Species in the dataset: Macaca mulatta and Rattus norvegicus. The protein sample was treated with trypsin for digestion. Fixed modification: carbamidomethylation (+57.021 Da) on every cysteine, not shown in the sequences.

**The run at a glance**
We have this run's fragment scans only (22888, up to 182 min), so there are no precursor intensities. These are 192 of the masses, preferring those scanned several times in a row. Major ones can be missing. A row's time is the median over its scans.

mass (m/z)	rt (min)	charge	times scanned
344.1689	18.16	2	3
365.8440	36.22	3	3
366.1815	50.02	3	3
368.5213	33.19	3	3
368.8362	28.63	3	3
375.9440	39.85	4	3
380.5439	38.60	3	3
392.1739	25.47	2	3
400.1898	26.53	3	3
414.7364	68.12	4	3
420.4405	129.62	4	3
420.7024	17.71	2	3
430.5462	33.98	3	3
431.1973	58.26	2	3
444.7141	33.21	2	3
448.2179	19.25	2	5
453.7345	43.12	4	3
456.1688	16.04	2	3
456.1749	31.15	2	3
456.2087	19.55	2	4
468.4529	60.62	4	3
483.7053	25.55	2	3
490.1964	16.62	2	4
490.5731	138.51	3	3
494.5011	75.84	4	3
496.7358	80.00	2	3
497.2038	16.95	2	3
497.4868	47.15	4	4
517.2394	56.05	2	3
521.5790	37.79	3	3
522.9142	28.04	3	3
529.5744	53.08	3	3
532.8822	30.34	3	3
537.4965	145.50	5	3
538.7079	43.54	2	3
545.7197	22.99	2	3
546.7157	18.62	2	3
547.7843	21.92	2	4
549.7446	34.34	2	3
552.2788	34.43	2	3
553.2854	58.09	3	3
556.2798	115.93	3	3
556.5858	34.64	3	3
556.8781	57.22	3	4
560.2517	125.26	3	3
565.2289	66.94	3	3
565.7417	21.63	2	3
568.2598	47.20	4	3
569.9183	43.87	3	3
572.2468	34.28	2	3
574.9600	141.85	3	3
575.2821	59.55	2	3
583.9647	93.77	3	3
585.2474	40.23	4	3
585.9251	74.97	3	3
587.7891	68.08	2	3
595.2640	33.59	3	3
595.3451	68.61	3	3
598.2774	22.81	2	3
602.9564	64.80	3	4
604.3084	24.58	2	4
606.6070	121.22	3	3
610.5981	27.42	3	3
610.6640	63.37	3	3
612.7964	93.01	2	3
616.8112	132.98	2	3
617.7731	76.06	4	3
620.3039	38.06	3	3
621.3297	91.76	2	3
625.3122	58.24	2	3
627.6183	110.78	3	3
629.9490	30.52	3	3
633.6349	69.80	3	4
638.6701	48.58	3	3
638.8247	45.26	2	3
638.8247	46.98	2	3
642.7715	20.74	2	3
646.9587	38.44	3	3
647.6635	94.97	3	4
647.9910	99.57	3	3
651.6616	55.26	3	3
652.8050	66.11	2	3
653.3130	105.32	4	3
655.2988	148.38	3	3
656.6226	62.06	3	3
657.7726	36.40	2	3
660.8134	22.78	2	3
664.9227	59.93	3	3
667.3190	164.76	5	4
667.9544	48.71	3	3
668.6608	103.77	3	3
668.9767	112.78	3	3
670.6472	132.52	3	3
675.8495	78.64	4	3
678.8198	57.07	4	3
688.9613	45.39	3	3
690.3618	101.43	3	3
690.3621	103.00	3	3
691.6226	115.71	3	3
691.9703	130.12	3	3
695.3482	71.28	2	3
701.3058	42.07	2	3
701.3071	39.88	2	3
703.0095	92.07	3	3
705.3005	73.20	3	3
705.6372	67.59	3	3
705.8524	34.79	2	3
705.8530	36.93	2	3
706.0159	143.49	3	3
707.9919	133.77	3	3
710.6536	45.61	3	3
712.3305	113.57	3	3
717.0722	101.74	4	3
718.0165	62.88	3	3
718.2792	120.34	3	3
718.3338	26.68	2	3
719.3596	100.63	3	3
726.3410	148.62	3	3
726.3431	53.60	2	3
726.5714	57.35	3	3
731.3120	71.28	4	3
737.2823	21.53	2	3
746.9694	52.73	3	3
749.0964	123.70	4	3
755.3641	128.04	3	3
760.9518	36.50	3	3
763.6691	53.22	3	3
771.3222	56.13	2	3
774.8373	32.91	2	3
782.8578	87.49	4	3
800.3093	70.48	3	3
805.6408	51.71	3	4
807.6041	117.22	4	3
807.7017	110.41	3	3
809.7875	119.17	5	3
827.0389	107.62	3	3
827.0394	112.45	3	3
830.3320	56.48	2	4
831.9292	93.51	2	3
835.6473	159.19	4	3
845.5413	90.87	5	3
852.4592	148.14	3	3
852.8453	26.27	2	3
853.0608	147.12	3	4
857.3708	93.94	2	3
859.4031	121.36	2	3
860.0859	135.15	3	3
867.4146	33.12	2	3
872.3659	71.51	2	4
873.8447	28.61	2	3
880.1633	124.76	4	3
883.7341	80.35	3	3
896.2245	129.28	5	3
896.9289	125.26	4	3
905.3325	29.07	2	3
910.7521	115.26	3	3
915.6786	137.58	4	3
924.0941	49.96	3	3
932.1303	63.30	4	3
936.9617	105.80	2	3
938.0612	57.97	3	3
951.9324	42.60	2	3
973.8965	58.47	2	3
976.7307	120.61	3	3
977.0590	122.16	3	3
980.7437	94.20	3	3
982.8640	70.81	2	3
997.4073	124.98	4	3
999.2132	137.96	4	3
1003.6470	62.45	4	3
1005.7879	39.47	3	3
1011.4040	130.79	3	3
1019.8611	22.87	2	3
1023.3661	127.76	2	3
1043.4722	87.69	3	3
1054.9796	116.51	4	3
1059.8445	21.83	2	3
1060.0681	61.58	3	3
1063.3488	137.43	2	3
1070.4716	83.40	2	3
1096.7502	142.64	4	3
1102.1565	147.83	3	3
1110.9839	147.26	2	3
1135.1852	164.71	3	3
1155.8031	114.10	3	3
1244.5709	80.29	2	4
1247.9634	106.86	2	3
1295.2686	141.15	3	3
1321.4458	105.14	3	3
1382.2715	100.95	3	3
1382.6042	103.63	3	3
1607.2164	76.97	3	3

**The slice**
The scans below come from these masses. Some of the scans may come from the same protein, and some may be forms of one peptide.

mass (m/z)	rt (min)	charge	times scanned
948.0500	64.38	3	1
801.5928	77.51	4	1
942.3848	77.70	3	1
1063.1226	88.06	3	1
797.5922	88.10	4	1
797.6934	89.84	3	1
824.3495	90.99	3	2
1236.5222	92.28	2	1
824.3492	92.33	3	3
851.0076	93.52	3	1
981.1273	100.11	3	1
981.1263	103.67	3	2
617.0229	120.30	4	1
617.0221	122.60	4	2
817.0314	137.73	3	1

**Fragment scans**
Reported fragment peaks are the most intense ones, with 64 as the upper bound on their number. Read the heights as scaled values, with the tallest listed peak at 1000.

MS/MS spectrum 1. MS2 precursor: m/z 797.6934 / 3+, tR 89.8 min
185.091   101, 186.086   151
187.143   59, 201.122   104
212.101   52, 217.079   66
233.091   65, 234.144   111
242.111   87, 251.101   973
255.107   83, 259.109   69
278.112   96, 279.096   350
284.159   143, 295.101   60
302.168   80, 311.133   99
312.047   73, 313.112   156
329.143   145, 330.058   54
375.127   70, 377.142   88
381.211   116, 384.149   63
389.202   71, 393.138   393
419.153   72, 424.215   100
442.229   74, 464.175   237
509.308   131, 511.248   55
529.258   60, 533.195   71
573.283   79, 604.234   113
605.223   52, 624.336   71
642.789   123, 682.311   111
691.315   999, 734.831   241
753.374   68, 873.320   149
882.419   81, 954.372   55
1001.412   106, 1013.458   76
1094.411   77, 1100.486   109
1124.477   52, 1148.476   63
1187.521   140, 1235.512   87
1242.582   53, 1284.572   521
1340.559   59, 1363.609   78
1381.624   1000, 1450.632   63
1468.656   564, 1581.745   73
Suggested sequence: DYNASASTISPPSSMEEDKFSK
Conf.: 0.99
Also possible: none in contention
From: Microtubule-associated protein 1B (Map1b, P15205, Rattus norvegicus)
Identified fragments: y12 1381.624; y12++ 691.315; a2 251.101; y13 1468.656; y11 1284.572; b3 393.138; b2 279.096; y13++ 734.831; b4 464.175; NA internal 186.086; STI-H2O internal 284.159; y10 1187.521; y4 509.308; y11++ 642.789; y3 381.211; b6-H2O 604.234; y2 234.144; y12-H2O++ 682.311; y9 1100.486; IS internal 201.122; SP internal 185.091; YN internal 278.112; y7 882.419; STI internal 302.168; y12-H2O 1363.609; y8 1013.458; y14 1581.745; b5-H2O 533.195; STIS internal 389.202; y5 624.336; b3-H2O 375.127; y6 753.374; y13-H2O 1450.632; b6-NH3 605.223

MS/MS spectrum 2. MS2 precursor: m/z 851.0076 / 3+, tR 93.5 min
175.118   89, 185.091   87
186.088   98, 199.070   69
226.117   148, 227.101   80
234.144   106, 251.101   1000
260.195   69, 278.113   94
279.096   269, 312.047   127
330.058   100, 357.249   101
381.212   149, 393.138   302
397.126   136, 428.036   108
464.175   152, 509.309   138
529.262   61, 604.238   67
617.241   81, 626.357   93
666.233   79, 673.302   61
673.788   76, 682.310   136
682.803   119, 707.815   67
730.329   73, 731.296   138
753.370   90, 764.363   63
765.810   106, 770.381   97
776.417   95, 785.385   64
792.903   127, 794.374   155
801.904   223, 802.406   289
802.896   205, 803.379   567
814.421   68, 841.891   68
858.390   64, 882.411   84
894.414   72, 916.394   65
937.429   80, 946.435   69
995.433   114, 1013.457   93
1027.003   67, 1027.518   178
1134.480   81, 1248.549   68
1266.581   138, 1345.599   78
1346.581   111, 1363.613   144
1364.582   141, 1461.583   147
Suggested sequence: DYNASASTIS[Phospho]PPS[Phospho]SMEEDKFSK
Conf.: 0.50
Also possible: DYNASASTIS[Phospho]PPSS[Phospho]MEEDKFSK (prob. 0.45)
Same sequence; the site is what is uncertain.
From: Microtubule-associated protein 1B (Map1b, P15205, Rattus norvegicus)
Identified fragments (first sequence): a2 251.101; b3 393.138; b2 279.096; b4 464.175; y3 381.212; y12 1461.583; y12-H3PO4 1363.613; y12++ 731.296; y11-H3PO4 1266.581; y4 509.309; y12-H3PO4++ 682.310; y8-H2O 995.433; y2 234.144; y13-H3PO4++ 765.810; NA internal 186.088; YN internal 278.113; y8 1013.457; y6 753.370; y7 882.411; b6-H2O 604.238; y16-H3PO4++ 916.394

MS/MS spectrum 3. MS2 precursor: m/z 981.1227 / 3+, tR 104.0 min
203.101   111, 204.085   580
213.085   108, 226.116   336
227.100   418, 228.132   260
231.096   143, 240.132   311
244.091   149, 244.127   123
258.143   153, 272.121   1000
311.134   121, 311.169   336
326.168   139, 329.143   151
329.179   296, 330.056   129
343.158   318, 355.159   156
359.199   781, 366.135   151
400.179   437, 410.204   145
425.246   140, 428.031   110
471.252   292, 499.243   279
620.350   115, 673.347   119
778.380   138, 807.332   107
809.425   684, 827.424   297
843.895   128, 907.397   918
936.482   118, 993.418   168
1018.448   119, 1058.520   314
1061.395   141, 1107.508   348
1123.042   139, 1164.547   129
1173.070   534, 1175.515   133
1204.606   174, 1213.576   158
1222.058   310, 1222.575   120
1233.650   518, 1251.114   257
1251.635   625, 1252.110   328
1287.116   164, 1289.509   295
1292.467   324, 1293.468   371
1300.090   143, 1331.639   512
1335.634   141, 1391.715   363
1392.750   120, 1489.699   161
Suggested sequence: AAEAGVTEDQYGFLGTPAKQPGVQS[Phospho]PSR
Conf.: 0.90
Also possible: none in contention
From: Microtubule-associated protein 1B (Map1b, P15205, Rattus norvegicus)
Identified fragments: b3 272.121; y8 907.397; y3 359.199; y8-H3PO4 809.425; y22-H3PO4++ 1173.070; y12-H3PO4 1233.650; y12 1331.639; b5 400.179; y14-H3PO4 1391.715; QP internal 226.116; b4 343.158; GVT-H2O internal 240.132; y22++ 1222.058; AGVT internal 329.179; a6 471.252; b6 499.243; VQ internal 228.132; y24-H3PO4++ 1251.114; y14 1489.699; GVT internal 258.143; AEAG internal 329.143; DQ internal 244.091; TE internal 231.096; y24++ 1300.090; y25++ 1335.634; PAKQ internal 425.246; a3 244.127; y18-H3PO4++ 936.482; TE-CO internal 203.101; TE-H2O internal 213.085

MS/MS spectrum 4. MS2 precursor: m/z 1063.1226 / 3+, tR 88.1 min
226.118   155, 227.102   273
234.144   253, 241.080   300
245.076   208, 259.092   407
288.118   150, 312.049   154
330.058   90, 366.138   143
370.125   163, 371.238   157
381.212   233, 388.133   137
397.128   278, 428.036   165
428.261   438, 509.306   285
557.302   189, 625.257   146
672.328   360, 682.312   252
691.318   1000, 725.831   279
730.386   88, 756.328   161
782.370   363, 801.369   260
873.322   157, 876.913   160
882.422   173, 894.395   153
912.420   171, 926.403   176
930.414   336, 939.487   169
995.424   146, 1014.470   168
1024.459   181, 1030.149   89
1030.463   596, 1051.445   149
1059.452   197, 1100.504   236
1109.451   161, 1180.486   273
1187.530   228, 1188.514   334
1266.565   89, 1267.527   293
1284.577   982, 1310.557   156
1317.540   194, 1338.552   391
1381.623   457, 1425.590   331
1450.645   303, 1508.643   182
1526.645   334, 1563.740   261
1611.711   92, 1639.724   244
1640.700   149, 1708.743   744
Relative to scan 1, the neutral mass is about 796.29 Da heavier. Shared peaks include that scan's y3, y4, y7, y9, y10, y11, y12 and y12++.
Suggested sequence: TDATDGRDYNASASTIS[Phospho]PPSSMEEDKFSK
Conf.: 0.99
Also possible: none in contention
From: Microtubule-associated protein 1B (Map1b, P15205, Rattus norvegicus)
Identified fragments: y12++ 691.318; y11 1284.577; b17-H3PO4 1708.743; p-H3PO4+++ 1030.463; y12 1381.623; EE internal 259.092; b13 1338.552; y14-H3PO4++ 782.370; b15 1526.645; b14 1425.590; y26++ 1450.645; EE-H2O internal 241.080; b12 1267.527; y4 509.306; y13-H3PO4++ 725.831; b11 1180.486; y14-H3PO4 1563.740; y2 234.144; y12-H2O++ 682.312; b16 1639.724; y9 1100.504; y3 381.212; y10 1187.530; ED internal 245.076; b15-H2O 1508.643; y7 882.422; b10 1109.451; a13 1310.557; b3 288.118; b12-H2O++ 625.257; b9 995.424; y11-H2O 1266.565

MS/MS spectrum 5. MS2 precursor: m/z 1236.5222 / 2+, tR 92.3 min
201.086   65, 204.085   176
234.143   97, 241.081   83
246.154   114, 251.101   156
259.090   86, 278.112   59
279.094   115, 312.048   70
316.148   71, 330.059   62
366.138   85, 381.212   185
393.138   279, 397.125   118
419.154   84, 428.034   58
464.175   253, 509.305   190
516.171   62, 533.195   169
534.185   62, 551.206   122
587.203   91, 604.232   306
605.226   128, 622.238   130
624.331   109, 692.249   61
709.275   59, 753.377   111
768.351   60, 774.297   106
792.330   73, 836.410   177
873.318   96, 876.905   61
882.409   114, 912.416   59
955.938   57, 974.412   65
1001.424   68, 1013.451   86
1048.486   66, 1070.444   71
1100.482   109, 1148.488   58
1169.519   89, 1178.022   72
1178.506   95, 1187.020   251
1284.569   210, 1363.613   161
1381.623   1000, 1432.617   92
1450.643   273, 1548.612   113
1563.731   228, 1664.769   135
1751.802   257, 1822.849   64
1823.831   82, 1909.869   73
Suggested sequence: DYNASASTIS[Phospho]PPSSMEEDKFSK with an M+1 precursor
Conf.: 0.99
Also possible: none in contention
From: Microtubule-associated protein 1B (Map1b, P15205, Rattus norvegicus)
Identified fragments: y12 1381.623; b6-H2O 604.232; b3 393.138; y13-H3PO4 1450.643; y16-H3PO4 1751.802; b4 464.175; p-H3PO4++ 1187.020; y14-H3PO4 1563.731; y11 1284.569; y4 509.305; y3 381.212; b5-H2O 533.195; y12-H2O 1363.613; a2 251.101; y15-H3PO4 1664.769; b6 622.238; b6-NH3 605.226; b5 551.206; b2 279.094; y7 882.409; y13 1548.612; y6 753.377; y5 624.331; y9 1100.482; y2 234.143; y21++ 1178.506; y10-H2O 1169.519; EE internal 259.090; y8 1013.451; EE-H2O internal 241.081; y18-H3PO4 1909.869; b20-H3PO4++ 1070.444; y17-H3PO4 1822.849; b5-NH3 534.185; b7-NH3 692.249; YN internal 278.112; b7 709.275

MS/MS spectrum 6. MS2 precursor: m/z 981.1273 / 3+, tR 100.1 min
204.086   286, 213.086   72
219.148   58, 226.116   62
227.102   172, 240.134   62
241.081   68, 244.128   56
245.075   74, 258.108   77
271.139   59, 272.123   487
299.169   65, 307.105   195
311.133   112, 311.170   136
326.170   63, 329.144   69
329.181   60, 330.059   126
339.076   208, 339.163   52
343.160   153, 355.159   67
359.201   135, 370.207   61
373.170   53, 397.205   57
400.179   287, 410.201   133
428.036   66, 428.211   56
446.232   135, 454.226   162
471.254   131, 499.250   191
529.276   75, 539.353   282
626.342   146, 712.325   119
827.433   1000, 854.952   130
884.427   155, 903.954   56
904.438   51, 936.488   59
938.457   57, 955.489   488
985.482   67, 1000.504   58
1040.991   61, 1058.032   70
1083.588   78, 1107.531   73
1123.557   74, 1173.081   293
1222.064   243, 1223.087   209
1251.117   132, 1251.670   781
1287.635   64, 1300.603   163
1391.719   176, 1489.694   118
The same precursor as scan 3, but 4 min earlier. A modification may sit on another residue here, which would move the fragments between the two sites. Recurring here: scan 3's b3, b4, b5, b6, y3, y14 and y22++.
Suggested sequence: AAEAGVTEDQYGFLGT[Phospho]PAKQPGVQSPSR
Conf.: 0.99
Also possible: none in contention
From: Microtubule-associated protein 1B (Map1b, P15205, Rattus norvegicus)
Identified fragments: y8 827.433; y12 1251.670; y9 955.489; b3 272.123; y22-H3PO4++ 1173.081; b5 400.179; y22++ 1222.064; b6 499.250; y14-H3PO4 1391.719; b4 343.160; y12++ 626.342; y3 359.201; y4 446.232; y24-H3PO4++ 1251.117; a6 471.254; y17-H3PO4++ 854.952; y14 1489.694; y10 1083.588; EAG internal 258.108; ED internal 245.075; y20-H3PO4++ 1058.032; AEAG internal 329.144; y18++ 985.482; QP internal 226.116; y19-NH3++ 1040.991; AGVT internal 329.181; y18-H3PO4++ 936.488; y19-H3PO4++ 1000.504; y9-NH3 938.457; a3 244.128; y17++ 903.954

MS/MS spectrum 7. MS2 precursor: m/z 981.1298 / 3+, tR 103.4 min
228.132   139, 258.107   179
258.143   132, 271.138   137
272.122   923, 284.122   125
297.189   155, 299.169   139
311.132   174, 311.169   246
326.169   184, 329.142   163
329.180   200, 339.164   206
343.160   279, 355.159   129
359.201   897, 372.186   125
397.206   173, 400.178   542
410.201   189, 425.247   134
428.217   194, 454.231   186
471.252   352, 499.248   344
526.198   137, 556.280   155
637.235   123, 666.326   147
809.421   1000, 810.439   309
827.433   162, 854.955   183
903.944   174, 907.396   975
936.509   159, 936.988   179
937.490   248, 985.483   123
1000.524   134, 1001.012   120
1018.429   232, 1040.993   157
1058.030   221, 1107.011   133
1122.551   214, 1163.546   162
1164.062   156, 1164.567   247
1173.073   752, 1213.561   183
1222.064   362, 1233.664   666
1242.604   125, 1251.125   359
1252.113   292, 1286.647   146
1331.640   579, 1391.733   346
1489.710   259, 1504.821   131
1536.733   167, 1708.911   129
Same precursor as scan 6, but 3 min later. A modification may sit on another residue here, which would move the fragments between the two sites. Recurring here: that scan's b4, b5, b6, y3, y14, y17++, y18++ and y22++.
Suggested sequence: AAEAGVTEDQYGFLGTPAKQPGVQS[Phospho]PSR
Conf.: 0.98
Also possible: none in contention
From: Microtubule-associated protein 1B (Map1b, P15205, Rattus norvegicus)
Identified fragments: y8-H3PO4 809.421; y8 907.396; b3 272.122; y3 359.201; y22-H3PO4++ 1173.073; y12-H3PO4 1233.664; y12 1331.640; b5 400.178; y22++ 1222.064; y24-H3PO4++ 1251.125; a6 471.252; y14-H3PO4 1391.733; b6 499.248; b4 343.160; y14 1489.710; y9-H3PO4 937.490; y9-NH3 1018.429; y20-H3PO4++ 1058.030; y21-H3PO4++ 1122.551; AGVT internal 329.180; y4-H3PO4 428.217; y22-NH3++ 1213.561; y17-H3PO4++ 854.955; EAG internal 258.107; y17++ 903.944; AEAG internal 329.142; y10 1163.546; y19-NH3++ 1040.993; y5-H3PO4 556.280; PAK internal 297.189; y12++ 666.326; y25-H3PO4++ 1286.647; VQ internal 228.132; y4 526.198; PAKQ internal 425.247; y19-H3PO4++ 1000.524; y20++ 1107.011; GVT internal 258.143; y15-H3PO4 1504.821; y17-H3PO4 1708.911; a5 372.186; y18++ 985.483; y5-NH3 637.235

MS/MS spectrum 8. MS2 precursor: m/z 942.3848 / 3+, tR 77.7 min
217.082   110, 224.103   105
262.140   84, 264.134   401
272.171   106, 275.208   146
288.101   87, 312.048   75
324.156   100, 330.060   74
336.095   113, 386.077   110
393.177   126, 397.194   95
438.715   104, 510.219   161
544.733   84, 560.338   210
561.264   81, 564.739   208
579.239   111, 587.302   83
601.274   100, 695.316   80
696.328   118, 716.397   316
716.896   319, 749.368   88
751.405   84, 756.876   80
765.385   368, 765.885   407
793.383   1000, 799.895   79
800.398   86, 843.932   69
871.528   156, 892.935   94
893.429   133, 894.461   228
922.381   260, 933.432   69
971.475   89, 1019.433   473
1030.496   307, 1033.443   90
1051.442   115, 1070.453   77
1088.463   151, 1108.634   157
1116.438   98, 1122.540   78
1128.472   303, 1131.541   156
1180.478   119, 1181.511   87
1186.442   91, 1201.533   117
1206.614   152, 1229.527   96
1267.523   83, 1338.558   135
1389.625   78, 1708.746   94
Against scan 4, this peptide measures about 362.21 Da lighter. The peaks in common include that scan's b11, b12 and b13. Shifted by that mass, divided by the ion's charge: that scan's y11 to 922.381 (y8 here), y12 to 1019.433 (y9 here), y12++ to 510.219 (y9++ here).
Suggested sequence: TDATDGRDYNASASTIS[Phospho]PPSSMEEDK
Conf.: 0.90
Also possible: none in contention
From: Microtubule-associated protein 1B (Map1b, P15205, Rattus norvegicus)
Identified fragments: y9 1019.433; y8 922.381; y9++ 510.219; y10-H3PO4 1088.463; b13 1338.558; b11 1180.478; y11-H3PO4 1201.533; b2 217.082; y11-H3PO4++ 601.274; b17-H3PO4 1708.746; y10 1186.442; y2 262.140; y10-H3PO4++ 544.733; b12 1267.523; y13-H3PO4++ 695.316; y13-H3PO4 1389.625

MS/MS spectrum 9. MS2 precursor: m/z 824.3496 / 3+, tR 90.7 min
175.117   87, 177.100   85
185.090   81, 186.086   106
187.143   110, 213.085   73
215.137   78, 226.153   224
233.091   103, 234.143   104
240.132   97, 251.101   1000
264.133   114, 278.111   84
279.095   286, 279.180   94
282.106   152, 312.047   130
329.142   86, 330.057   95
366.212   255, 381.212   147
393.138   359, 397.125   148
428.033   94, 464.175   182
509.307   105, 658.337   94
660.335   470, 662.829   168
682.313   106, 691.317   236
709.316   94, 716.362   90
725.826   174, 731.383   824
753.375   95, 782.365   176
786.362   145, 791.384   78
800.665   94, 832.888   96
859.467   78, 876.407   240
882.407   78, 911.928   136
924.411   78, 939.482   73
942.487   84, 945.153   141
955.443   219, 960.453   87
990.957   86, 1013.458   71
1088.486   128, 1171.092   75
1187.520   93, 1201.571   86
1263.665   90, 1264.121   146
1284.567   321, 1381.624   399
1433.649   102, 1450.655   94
Relative to scan 1, this peptide measures about 79.97 Da heavier. Recurring here: that scan's y4, y6, y7, y8, y10, y11, y12 and y12++.
Suggested sequence: DYNASASTIS[Phospho]PPSSMEEDKFSK
Conf.: 0.99
Also possible: none in contention
From: Microtubule-associated protein 1B (Map1b, P15205, Rattus norvegicus)
Identified fragments: a2 251.101; y12 1381.624; b3 393.138; y11 1284.567; b2 279.095; y16-H3PO4++ 876.407; y12++ 691.317; y18-H3PO4++ 955.443; b4 464.175; y14-H3PO4++ 782.365; y13-H3PO4++ 725.826; y3 381.212; y17-H3PO4++ 911.928; TI-CO internal 187.143; y12-H2O++ 682.313; NA internal 186.086; y4 509.307; y2 234.143; y15-H3PO4++ 832.888; y6 753.375; y13-H3PO4 1450.655; y10 1187.520; y19-H3PO4++ 990.957; YN internal 278.111; PS internal 185.090; y7 882.407; TI internal 215.137; y8 1013.458

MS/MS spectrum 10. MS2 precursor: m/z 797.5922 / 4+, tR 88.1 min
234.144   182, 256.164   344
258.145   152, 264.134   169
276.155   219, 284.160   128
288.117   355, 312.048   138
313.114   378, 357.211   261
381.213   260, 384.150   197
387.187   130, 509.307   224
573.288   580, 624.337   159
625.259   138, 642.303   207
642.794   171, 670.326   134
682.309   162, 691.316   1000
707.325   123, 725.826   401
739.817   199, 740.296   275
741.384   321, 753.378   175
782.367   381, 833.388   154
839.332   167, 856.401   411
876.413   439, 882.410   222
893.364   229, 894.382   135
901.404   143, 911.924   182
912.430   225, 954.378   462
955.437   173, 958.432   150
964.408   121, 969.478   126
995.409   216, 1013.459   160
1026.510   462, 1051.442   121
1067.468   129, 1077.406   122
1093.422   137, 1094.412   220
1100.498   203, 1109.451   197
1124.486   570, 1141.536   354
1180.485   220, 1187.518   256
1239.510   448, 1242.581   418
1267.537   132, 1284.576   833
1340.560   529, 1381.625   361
Same neutral mass as scan 4, at another charge and at about the same time. Recurring here: scan 4's y3, y4, y7, y9, y10, y11, y12 and y12++.
Suggested sequence: TDATDGRDYNASASTIS[Phospho]PPSSMEEDKFSK
Conf.: 0.99
Also possible: none in contention
From: Microtubule-associated protein 1B (Map1b, P15205, Rattus norvegicus)
Identified fragments: y12++ 691.316; y11 1284.576; y16-H3PO4++ 876.413; y13-H3PO4++ 725.826; y14-H3PO4++ 782.367; y12 1381.625; b3 288.117; y3 381.213; y10 1187.518; y17-H3PO4++ 13C 912.430; y4 509.307; y7 882.410; b11 1180.485; b9 995.409; y9 1100.498; b10 1109.451; y2 234.144; y17-H3PO4++ 911.924; y6 753.378; y18-H3PO4++ 955.437; y11++ 642.794; y12-H2O++ 682.309; y8 1013.459; y5 624.337; b12-H2O++ 625.259; b12 1267.537

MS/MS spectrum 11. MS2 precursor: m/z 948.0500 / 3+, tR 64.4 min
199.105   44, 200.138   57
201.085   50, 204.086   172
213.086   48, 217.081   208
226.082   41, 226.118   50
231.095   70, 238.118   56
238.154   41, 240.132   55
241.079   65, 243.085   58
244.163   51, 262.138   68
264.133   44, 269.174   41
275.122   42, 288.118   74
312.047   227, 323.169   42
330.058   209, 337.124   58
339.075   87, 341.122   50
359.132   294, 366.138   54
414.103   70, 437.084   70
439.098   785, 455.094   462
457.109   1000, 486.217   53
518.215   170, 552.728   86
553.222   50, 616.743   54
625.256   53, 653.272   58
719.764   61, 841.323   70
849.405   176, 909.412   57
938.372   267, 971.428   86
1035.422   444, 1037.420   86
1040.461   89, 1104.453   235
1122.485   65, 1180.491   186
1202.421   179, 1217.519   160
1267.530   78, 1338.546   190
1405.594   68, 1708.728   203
Suggested sequence: TDATDGRDYNASASTIS[Phospho]PPSSM[Oxidation]EEDK with an M+1 precursor
Conf.: 0.90
Also possible: none in contention
From: Microtubule-associated protein 1B (Map1b, P15205, Rattus norvegicus)
Identified fragments: y9 1035.422; y8 938.372; y10-H3PO4 1104.453; b2 217.081; b17-H3PO4 1708.728; b13 1338.546; b11 1180.491; y10 1202.421; y9++ 518.215; y11-H3PO4 1217.519; y10-H3PO4++ 552.728; y9-CH4SO 971.428; b3 288.118; y7 841.323; y13-H3PO4 1405.594; y2 262.138; y9-CH4SO++ 486.217; b12-H2O++ 625.256

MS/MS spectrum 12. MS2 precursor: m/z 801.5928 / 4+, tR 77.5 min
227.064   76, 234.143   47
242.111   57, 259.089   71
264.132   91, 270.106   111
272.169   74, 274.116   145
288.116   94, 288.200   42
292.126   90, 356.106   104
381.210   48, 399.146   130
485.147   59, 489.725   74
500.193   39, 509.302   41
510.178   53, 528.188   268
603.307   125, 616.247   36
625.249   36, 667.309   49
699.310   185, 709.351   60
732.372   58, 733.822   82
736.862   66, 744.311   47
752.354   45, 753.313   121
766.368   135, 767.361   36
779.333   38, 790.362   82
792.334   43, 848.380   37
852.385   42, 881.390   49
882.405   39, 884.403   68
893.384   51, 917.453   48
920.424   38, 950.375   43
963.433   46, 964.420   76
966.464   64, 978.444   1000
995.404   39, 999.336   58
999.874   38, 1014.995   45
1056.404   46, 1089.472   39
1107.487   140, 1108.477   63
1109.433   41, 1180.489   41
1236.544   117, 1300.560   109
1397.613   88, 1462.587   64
Against scan 4, the neutral mass is about 16.00 Da heavier. The peaks in common include that scan's b3, b9, b10, y2, y3, y4 and y7. Shifted by that mass, divided by the ion's charge: scan 4's y11 to 1300.560, y12 to 1397.613, y12++ to 699.310.
Suggested sequence: TDATDGRDYNASASTIS[Phospho]PPSSM[Oxidation]EEDKFSK
Conf.: 0.90
Also possible: none in contention
From: Microtubule-associated protein 1B (Map1b, P15205, Rattus norvegicus)
Identified fragments: y12++ 699.310; b3-H2O 270.106; y11 1300.560; b3 288.116; y12 1397.613; y14-H3PO4++ 790.362; y13-H3PO4++ 733.822; y16-H3PO4++ 884.403; y12-CH4SO++ 667.309; y3 381.210; y2 234.143; y18-H3PO4++ 963.433; y4 509.302; b10 1109.433; b9 995.404; y7 882.405; b12-H2O++ 625.249

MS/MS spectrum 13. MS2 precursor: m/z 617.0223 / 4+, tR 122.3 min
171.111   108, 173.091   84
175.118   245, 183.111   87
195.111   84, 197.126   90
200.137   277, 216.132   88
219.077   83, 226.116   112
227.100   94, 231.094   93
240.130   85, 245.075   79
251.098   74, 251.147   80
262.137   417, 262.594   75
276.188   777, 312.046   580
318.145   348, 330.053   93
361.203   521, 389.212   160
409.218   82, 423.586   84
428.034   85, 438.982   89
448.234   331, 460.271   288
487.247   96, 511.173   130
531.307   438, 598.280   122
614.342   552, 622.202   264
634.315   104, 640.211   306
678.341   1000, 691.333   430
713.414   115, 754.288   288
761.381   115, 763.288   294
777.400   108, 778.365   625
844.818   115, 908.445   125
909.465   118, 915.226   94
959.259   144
Suggested sequence: EEDHEPDKTEAEDYVM[Oxidation]AVVDK
Conf.: 0.90
Also possible: none in contention
From: Microtubule-associated protein 1B (Map1b, P15205, Rattus norvegicus)
Identified fragments: y6 678.341; y6-CH4SO 614.342; y3 361.203; y5 531.307; y2 262.137; VM[Oxidation]A internal 318.145; b5 640.211; b13++ 763.288; b13-H2O++ 754.288; y4 460.271; b5-H2O 622.202; y7++ 389.212; b4 511.173; y7-CH4SO 713.414; b14++ 844.818; y7 777.400; a2 231.094

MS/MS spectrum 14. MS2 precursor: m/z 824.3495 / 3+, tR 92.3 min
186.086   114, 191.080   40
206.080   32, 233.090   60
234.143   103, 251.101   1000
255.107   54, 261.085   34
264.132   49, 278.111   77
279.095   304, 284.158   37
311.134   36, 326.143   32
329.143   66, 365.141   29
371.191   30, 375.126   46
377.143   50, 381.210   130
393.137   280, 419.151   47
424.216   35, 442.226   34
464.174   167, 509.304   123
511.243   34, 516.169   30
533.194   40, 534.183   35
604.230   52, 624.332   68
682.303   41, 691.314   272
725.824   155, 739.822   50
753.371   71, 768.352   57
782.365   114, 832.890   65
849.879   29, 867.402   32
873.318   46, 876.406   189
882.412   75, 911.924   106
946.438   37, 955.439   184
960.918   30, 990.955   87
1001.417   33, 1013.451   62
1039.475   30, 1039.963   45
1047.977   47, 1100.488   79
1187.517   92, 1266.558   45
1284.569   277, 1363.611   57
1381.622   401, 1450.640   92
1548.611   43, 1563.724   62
The same precursor as scan 9, but 2 min later. Recurring here: that scan's y4, y6, y7, y8, y10, y11, y12 and y12++.
Suggested sequence: DYNASASTIS[Phospho]PPSSMEEDKFSK
Conf.: 0.99
Also possible: none in contention
From: Microtubule-associated protein 1B (Map1b, P15205, Rattus norvegicus)
Identified fragments: a2 251.101; y12 1381.622; b2 279.095; b3 393.137; y11 1284.569; y12++ 691.314; y16-H3PO4++ 876.406; y18-H3PO4++ 955.439; b4 464.174; y13-H3PO4++ 725.824; y3 381.210; y4 509.304; NA internal 186.086; y14-H3PO4++ 782.365; y17-H3PO4++ 911.924; y2 234.143; y13-H3PO4 1450.640; y10 1187.517; y19-H3PO4++ 990.955; y9 1100.488; YN internal 278.111; y7 882.412; y6 753.371; y5 624.332; y15-H3PO4++ 832.890; y14-H3PO4 1563.724; y8 1013.451; y12-H2O 1363.611; b6-H2O 604.230; y20-H3PO4++ 1047.977; b3-H2O 375.126; y11-H2O 1266.558; y13 1548.611; y12-H2O++ 682.303; b5-H2O 533.194; b5-NH3 534.183; b2-H2O 261.085; y17++ 960.918; a3 365.141

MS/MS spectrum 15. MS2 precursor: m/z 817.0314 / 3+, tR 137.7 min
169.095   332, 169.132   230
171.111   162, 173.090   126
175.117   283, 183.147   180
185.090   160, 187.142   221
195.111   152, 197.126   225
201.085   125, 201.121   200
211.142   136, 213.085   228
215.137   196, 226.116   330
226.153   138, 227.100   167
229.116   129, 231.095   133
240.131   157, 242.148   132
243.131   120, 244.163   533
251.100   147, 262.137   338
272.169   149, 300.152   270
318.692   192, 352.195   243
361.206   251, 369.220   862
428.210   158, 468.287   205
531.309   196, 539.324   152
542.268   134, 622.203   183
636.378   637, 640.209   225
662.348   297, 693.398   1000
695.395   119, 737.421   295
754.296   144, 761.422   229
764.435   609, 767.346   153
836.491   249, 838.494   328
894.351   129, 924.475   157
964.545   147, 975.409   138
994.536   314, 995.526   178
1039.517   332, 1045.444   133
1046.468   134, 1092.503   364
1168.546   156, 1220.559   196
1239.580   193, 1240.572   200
Compared with scan 13, the neutral mass is about 15.99 Da lighter. Recurring here: that scan's b5, y2, y3 and y5. Moved by the same mass: scan 13's y6 to 662.348, y7 to 761.422.
Suggested sequence: EEDHEPDKTEAEDYVMAVVDK
Conf.: 0.99
Also possible: none in contention
From: Microtubule-associated protein 1B (Map1b, P15205, Rattus norvegicus)
Identified fragments: y2 262.137; y6 662.348; y3 361.206; y7 761.422; b5 640.209; y5 531.309; y11 1239.580; b5-H2O 622.203; y8 924.475; y10 1168.546; b13-H2O++ 754.296; a2 231.095; b15++ 894.351

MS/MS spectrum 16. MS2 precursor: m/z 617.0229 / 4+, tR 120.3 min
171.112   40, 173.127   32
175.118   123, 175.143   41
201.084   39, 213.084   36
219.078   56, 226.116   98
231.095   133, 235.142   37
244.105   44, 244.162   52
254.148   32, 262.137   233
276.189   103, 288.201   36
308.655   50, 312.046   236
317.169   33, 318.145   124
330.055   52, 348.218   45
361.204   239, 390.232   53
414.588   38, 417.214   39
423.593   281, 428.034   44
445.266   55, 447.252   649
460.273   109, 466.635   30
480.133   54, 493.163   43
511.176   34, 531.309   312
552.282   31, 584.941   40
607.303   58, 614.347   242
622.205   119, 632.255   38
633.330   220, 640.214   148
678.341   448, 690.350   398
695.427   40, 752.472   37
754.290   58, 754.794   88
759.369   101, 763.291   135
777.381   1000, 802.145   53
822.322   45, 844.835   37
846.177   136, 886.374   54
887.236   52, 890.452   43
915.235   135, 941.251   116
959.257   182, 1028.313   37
The same precursor as scan 13, but 2 min earlier. The peaks in common include that scan's b4, b5, b13++, y2, y3, y4, y5 and y6.
Suggested sequence: EEDHEPDKTEAEDYVM[Oxidation]AVVDK
Conf.: 0.90
Also possible: none in contention
From: Microtubule-associated protein 1B (Map1b, P15205, Rattus norvegicus)
Identified fragments: y6 678.341; y5 531.309; y6-CH4SO 614.347; y3 361.204; y2 262.137; b5 640.214; b13++ 763.291; a2 231.095; VM[Oxidation]A internal 318.145; b5-H2O 622.205; y4 460.273; b13-H2O++ 13C 754.794; b13-H2O++ 754.290; b4-H2O 493.163; VM[Oxidation]AV internal 417.214; b11-H2O++ 632.255; b4 511.176

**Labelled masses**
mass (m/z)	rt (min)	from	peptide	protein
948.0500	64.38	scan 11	TDATDGRDYNASASTIS[Phospho]PPSSM[Oxidation]EEDK with an M+1 precursor	Map1b
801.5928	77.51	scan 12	TDATDGRDYNASASTIS[Phospho]PPSSM[Oxidation]EEDKFSK	Map1b
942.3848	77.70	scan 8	TDATDGRDYNASASTIS[Phospho]PPSSMEEDK	Map1b
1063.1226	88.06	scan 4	TDATDGRDYNASASTIS[Phospho]PPSSMEEDKFSK	Map1b
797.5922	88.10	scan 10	TDATDGRDYNASASTIS[Phospho]PPSSMEEDKFSK	Map1b
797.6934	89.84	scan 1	DYNASASTISPPSSMEEDKFSK	Map1b
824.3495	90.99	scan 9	DYNASASTIS[Phospho]PPSSMEEDKFSK	Map1b
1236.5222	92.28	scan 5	DYNASASTIS[Phospho]PPSSMEEDKFSK with an M+1 precursor	Map1b
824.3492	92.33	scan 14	DYNASASTIS[Phospho]PPSSMEEDKFSK	Map1b
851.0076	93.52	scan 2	DYNASASTIS[Phospho]PPS[Phospho]SMEEDKFSK (site uncertain)	Map1b
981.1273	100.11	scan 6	AAEAGVTEDQYGFLGT[Phospho]PAKQPGVQSPSR	Map1b
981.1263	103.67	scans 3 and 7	AAEAGVTEDQYGFLGTPAKQPGVQS[Phospho]PSR	Map1b
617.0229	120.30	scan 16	EEDHEPDKTEAEDYVM[Oxidation]AVVDK	Map1b
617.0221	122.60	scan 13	EEDHEPDKTEAEDYVM[Oxidation]AVVDK	Map1b
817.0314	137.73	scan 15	EEDHEPDKTEAEDYVMAVVDK	Map1b

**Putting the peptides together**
- Scans 1, 2, 3, 4, 5, 6, 7, 8, 9, 10, 11, 12, 13, 14, 15 and 16: 5 peptides of Microtubule-associated protein 1B (Map1b, P15205, Rattus norvegicus). These scans cover residues 1025-1073 and 1185-1213 of its 2461 residues.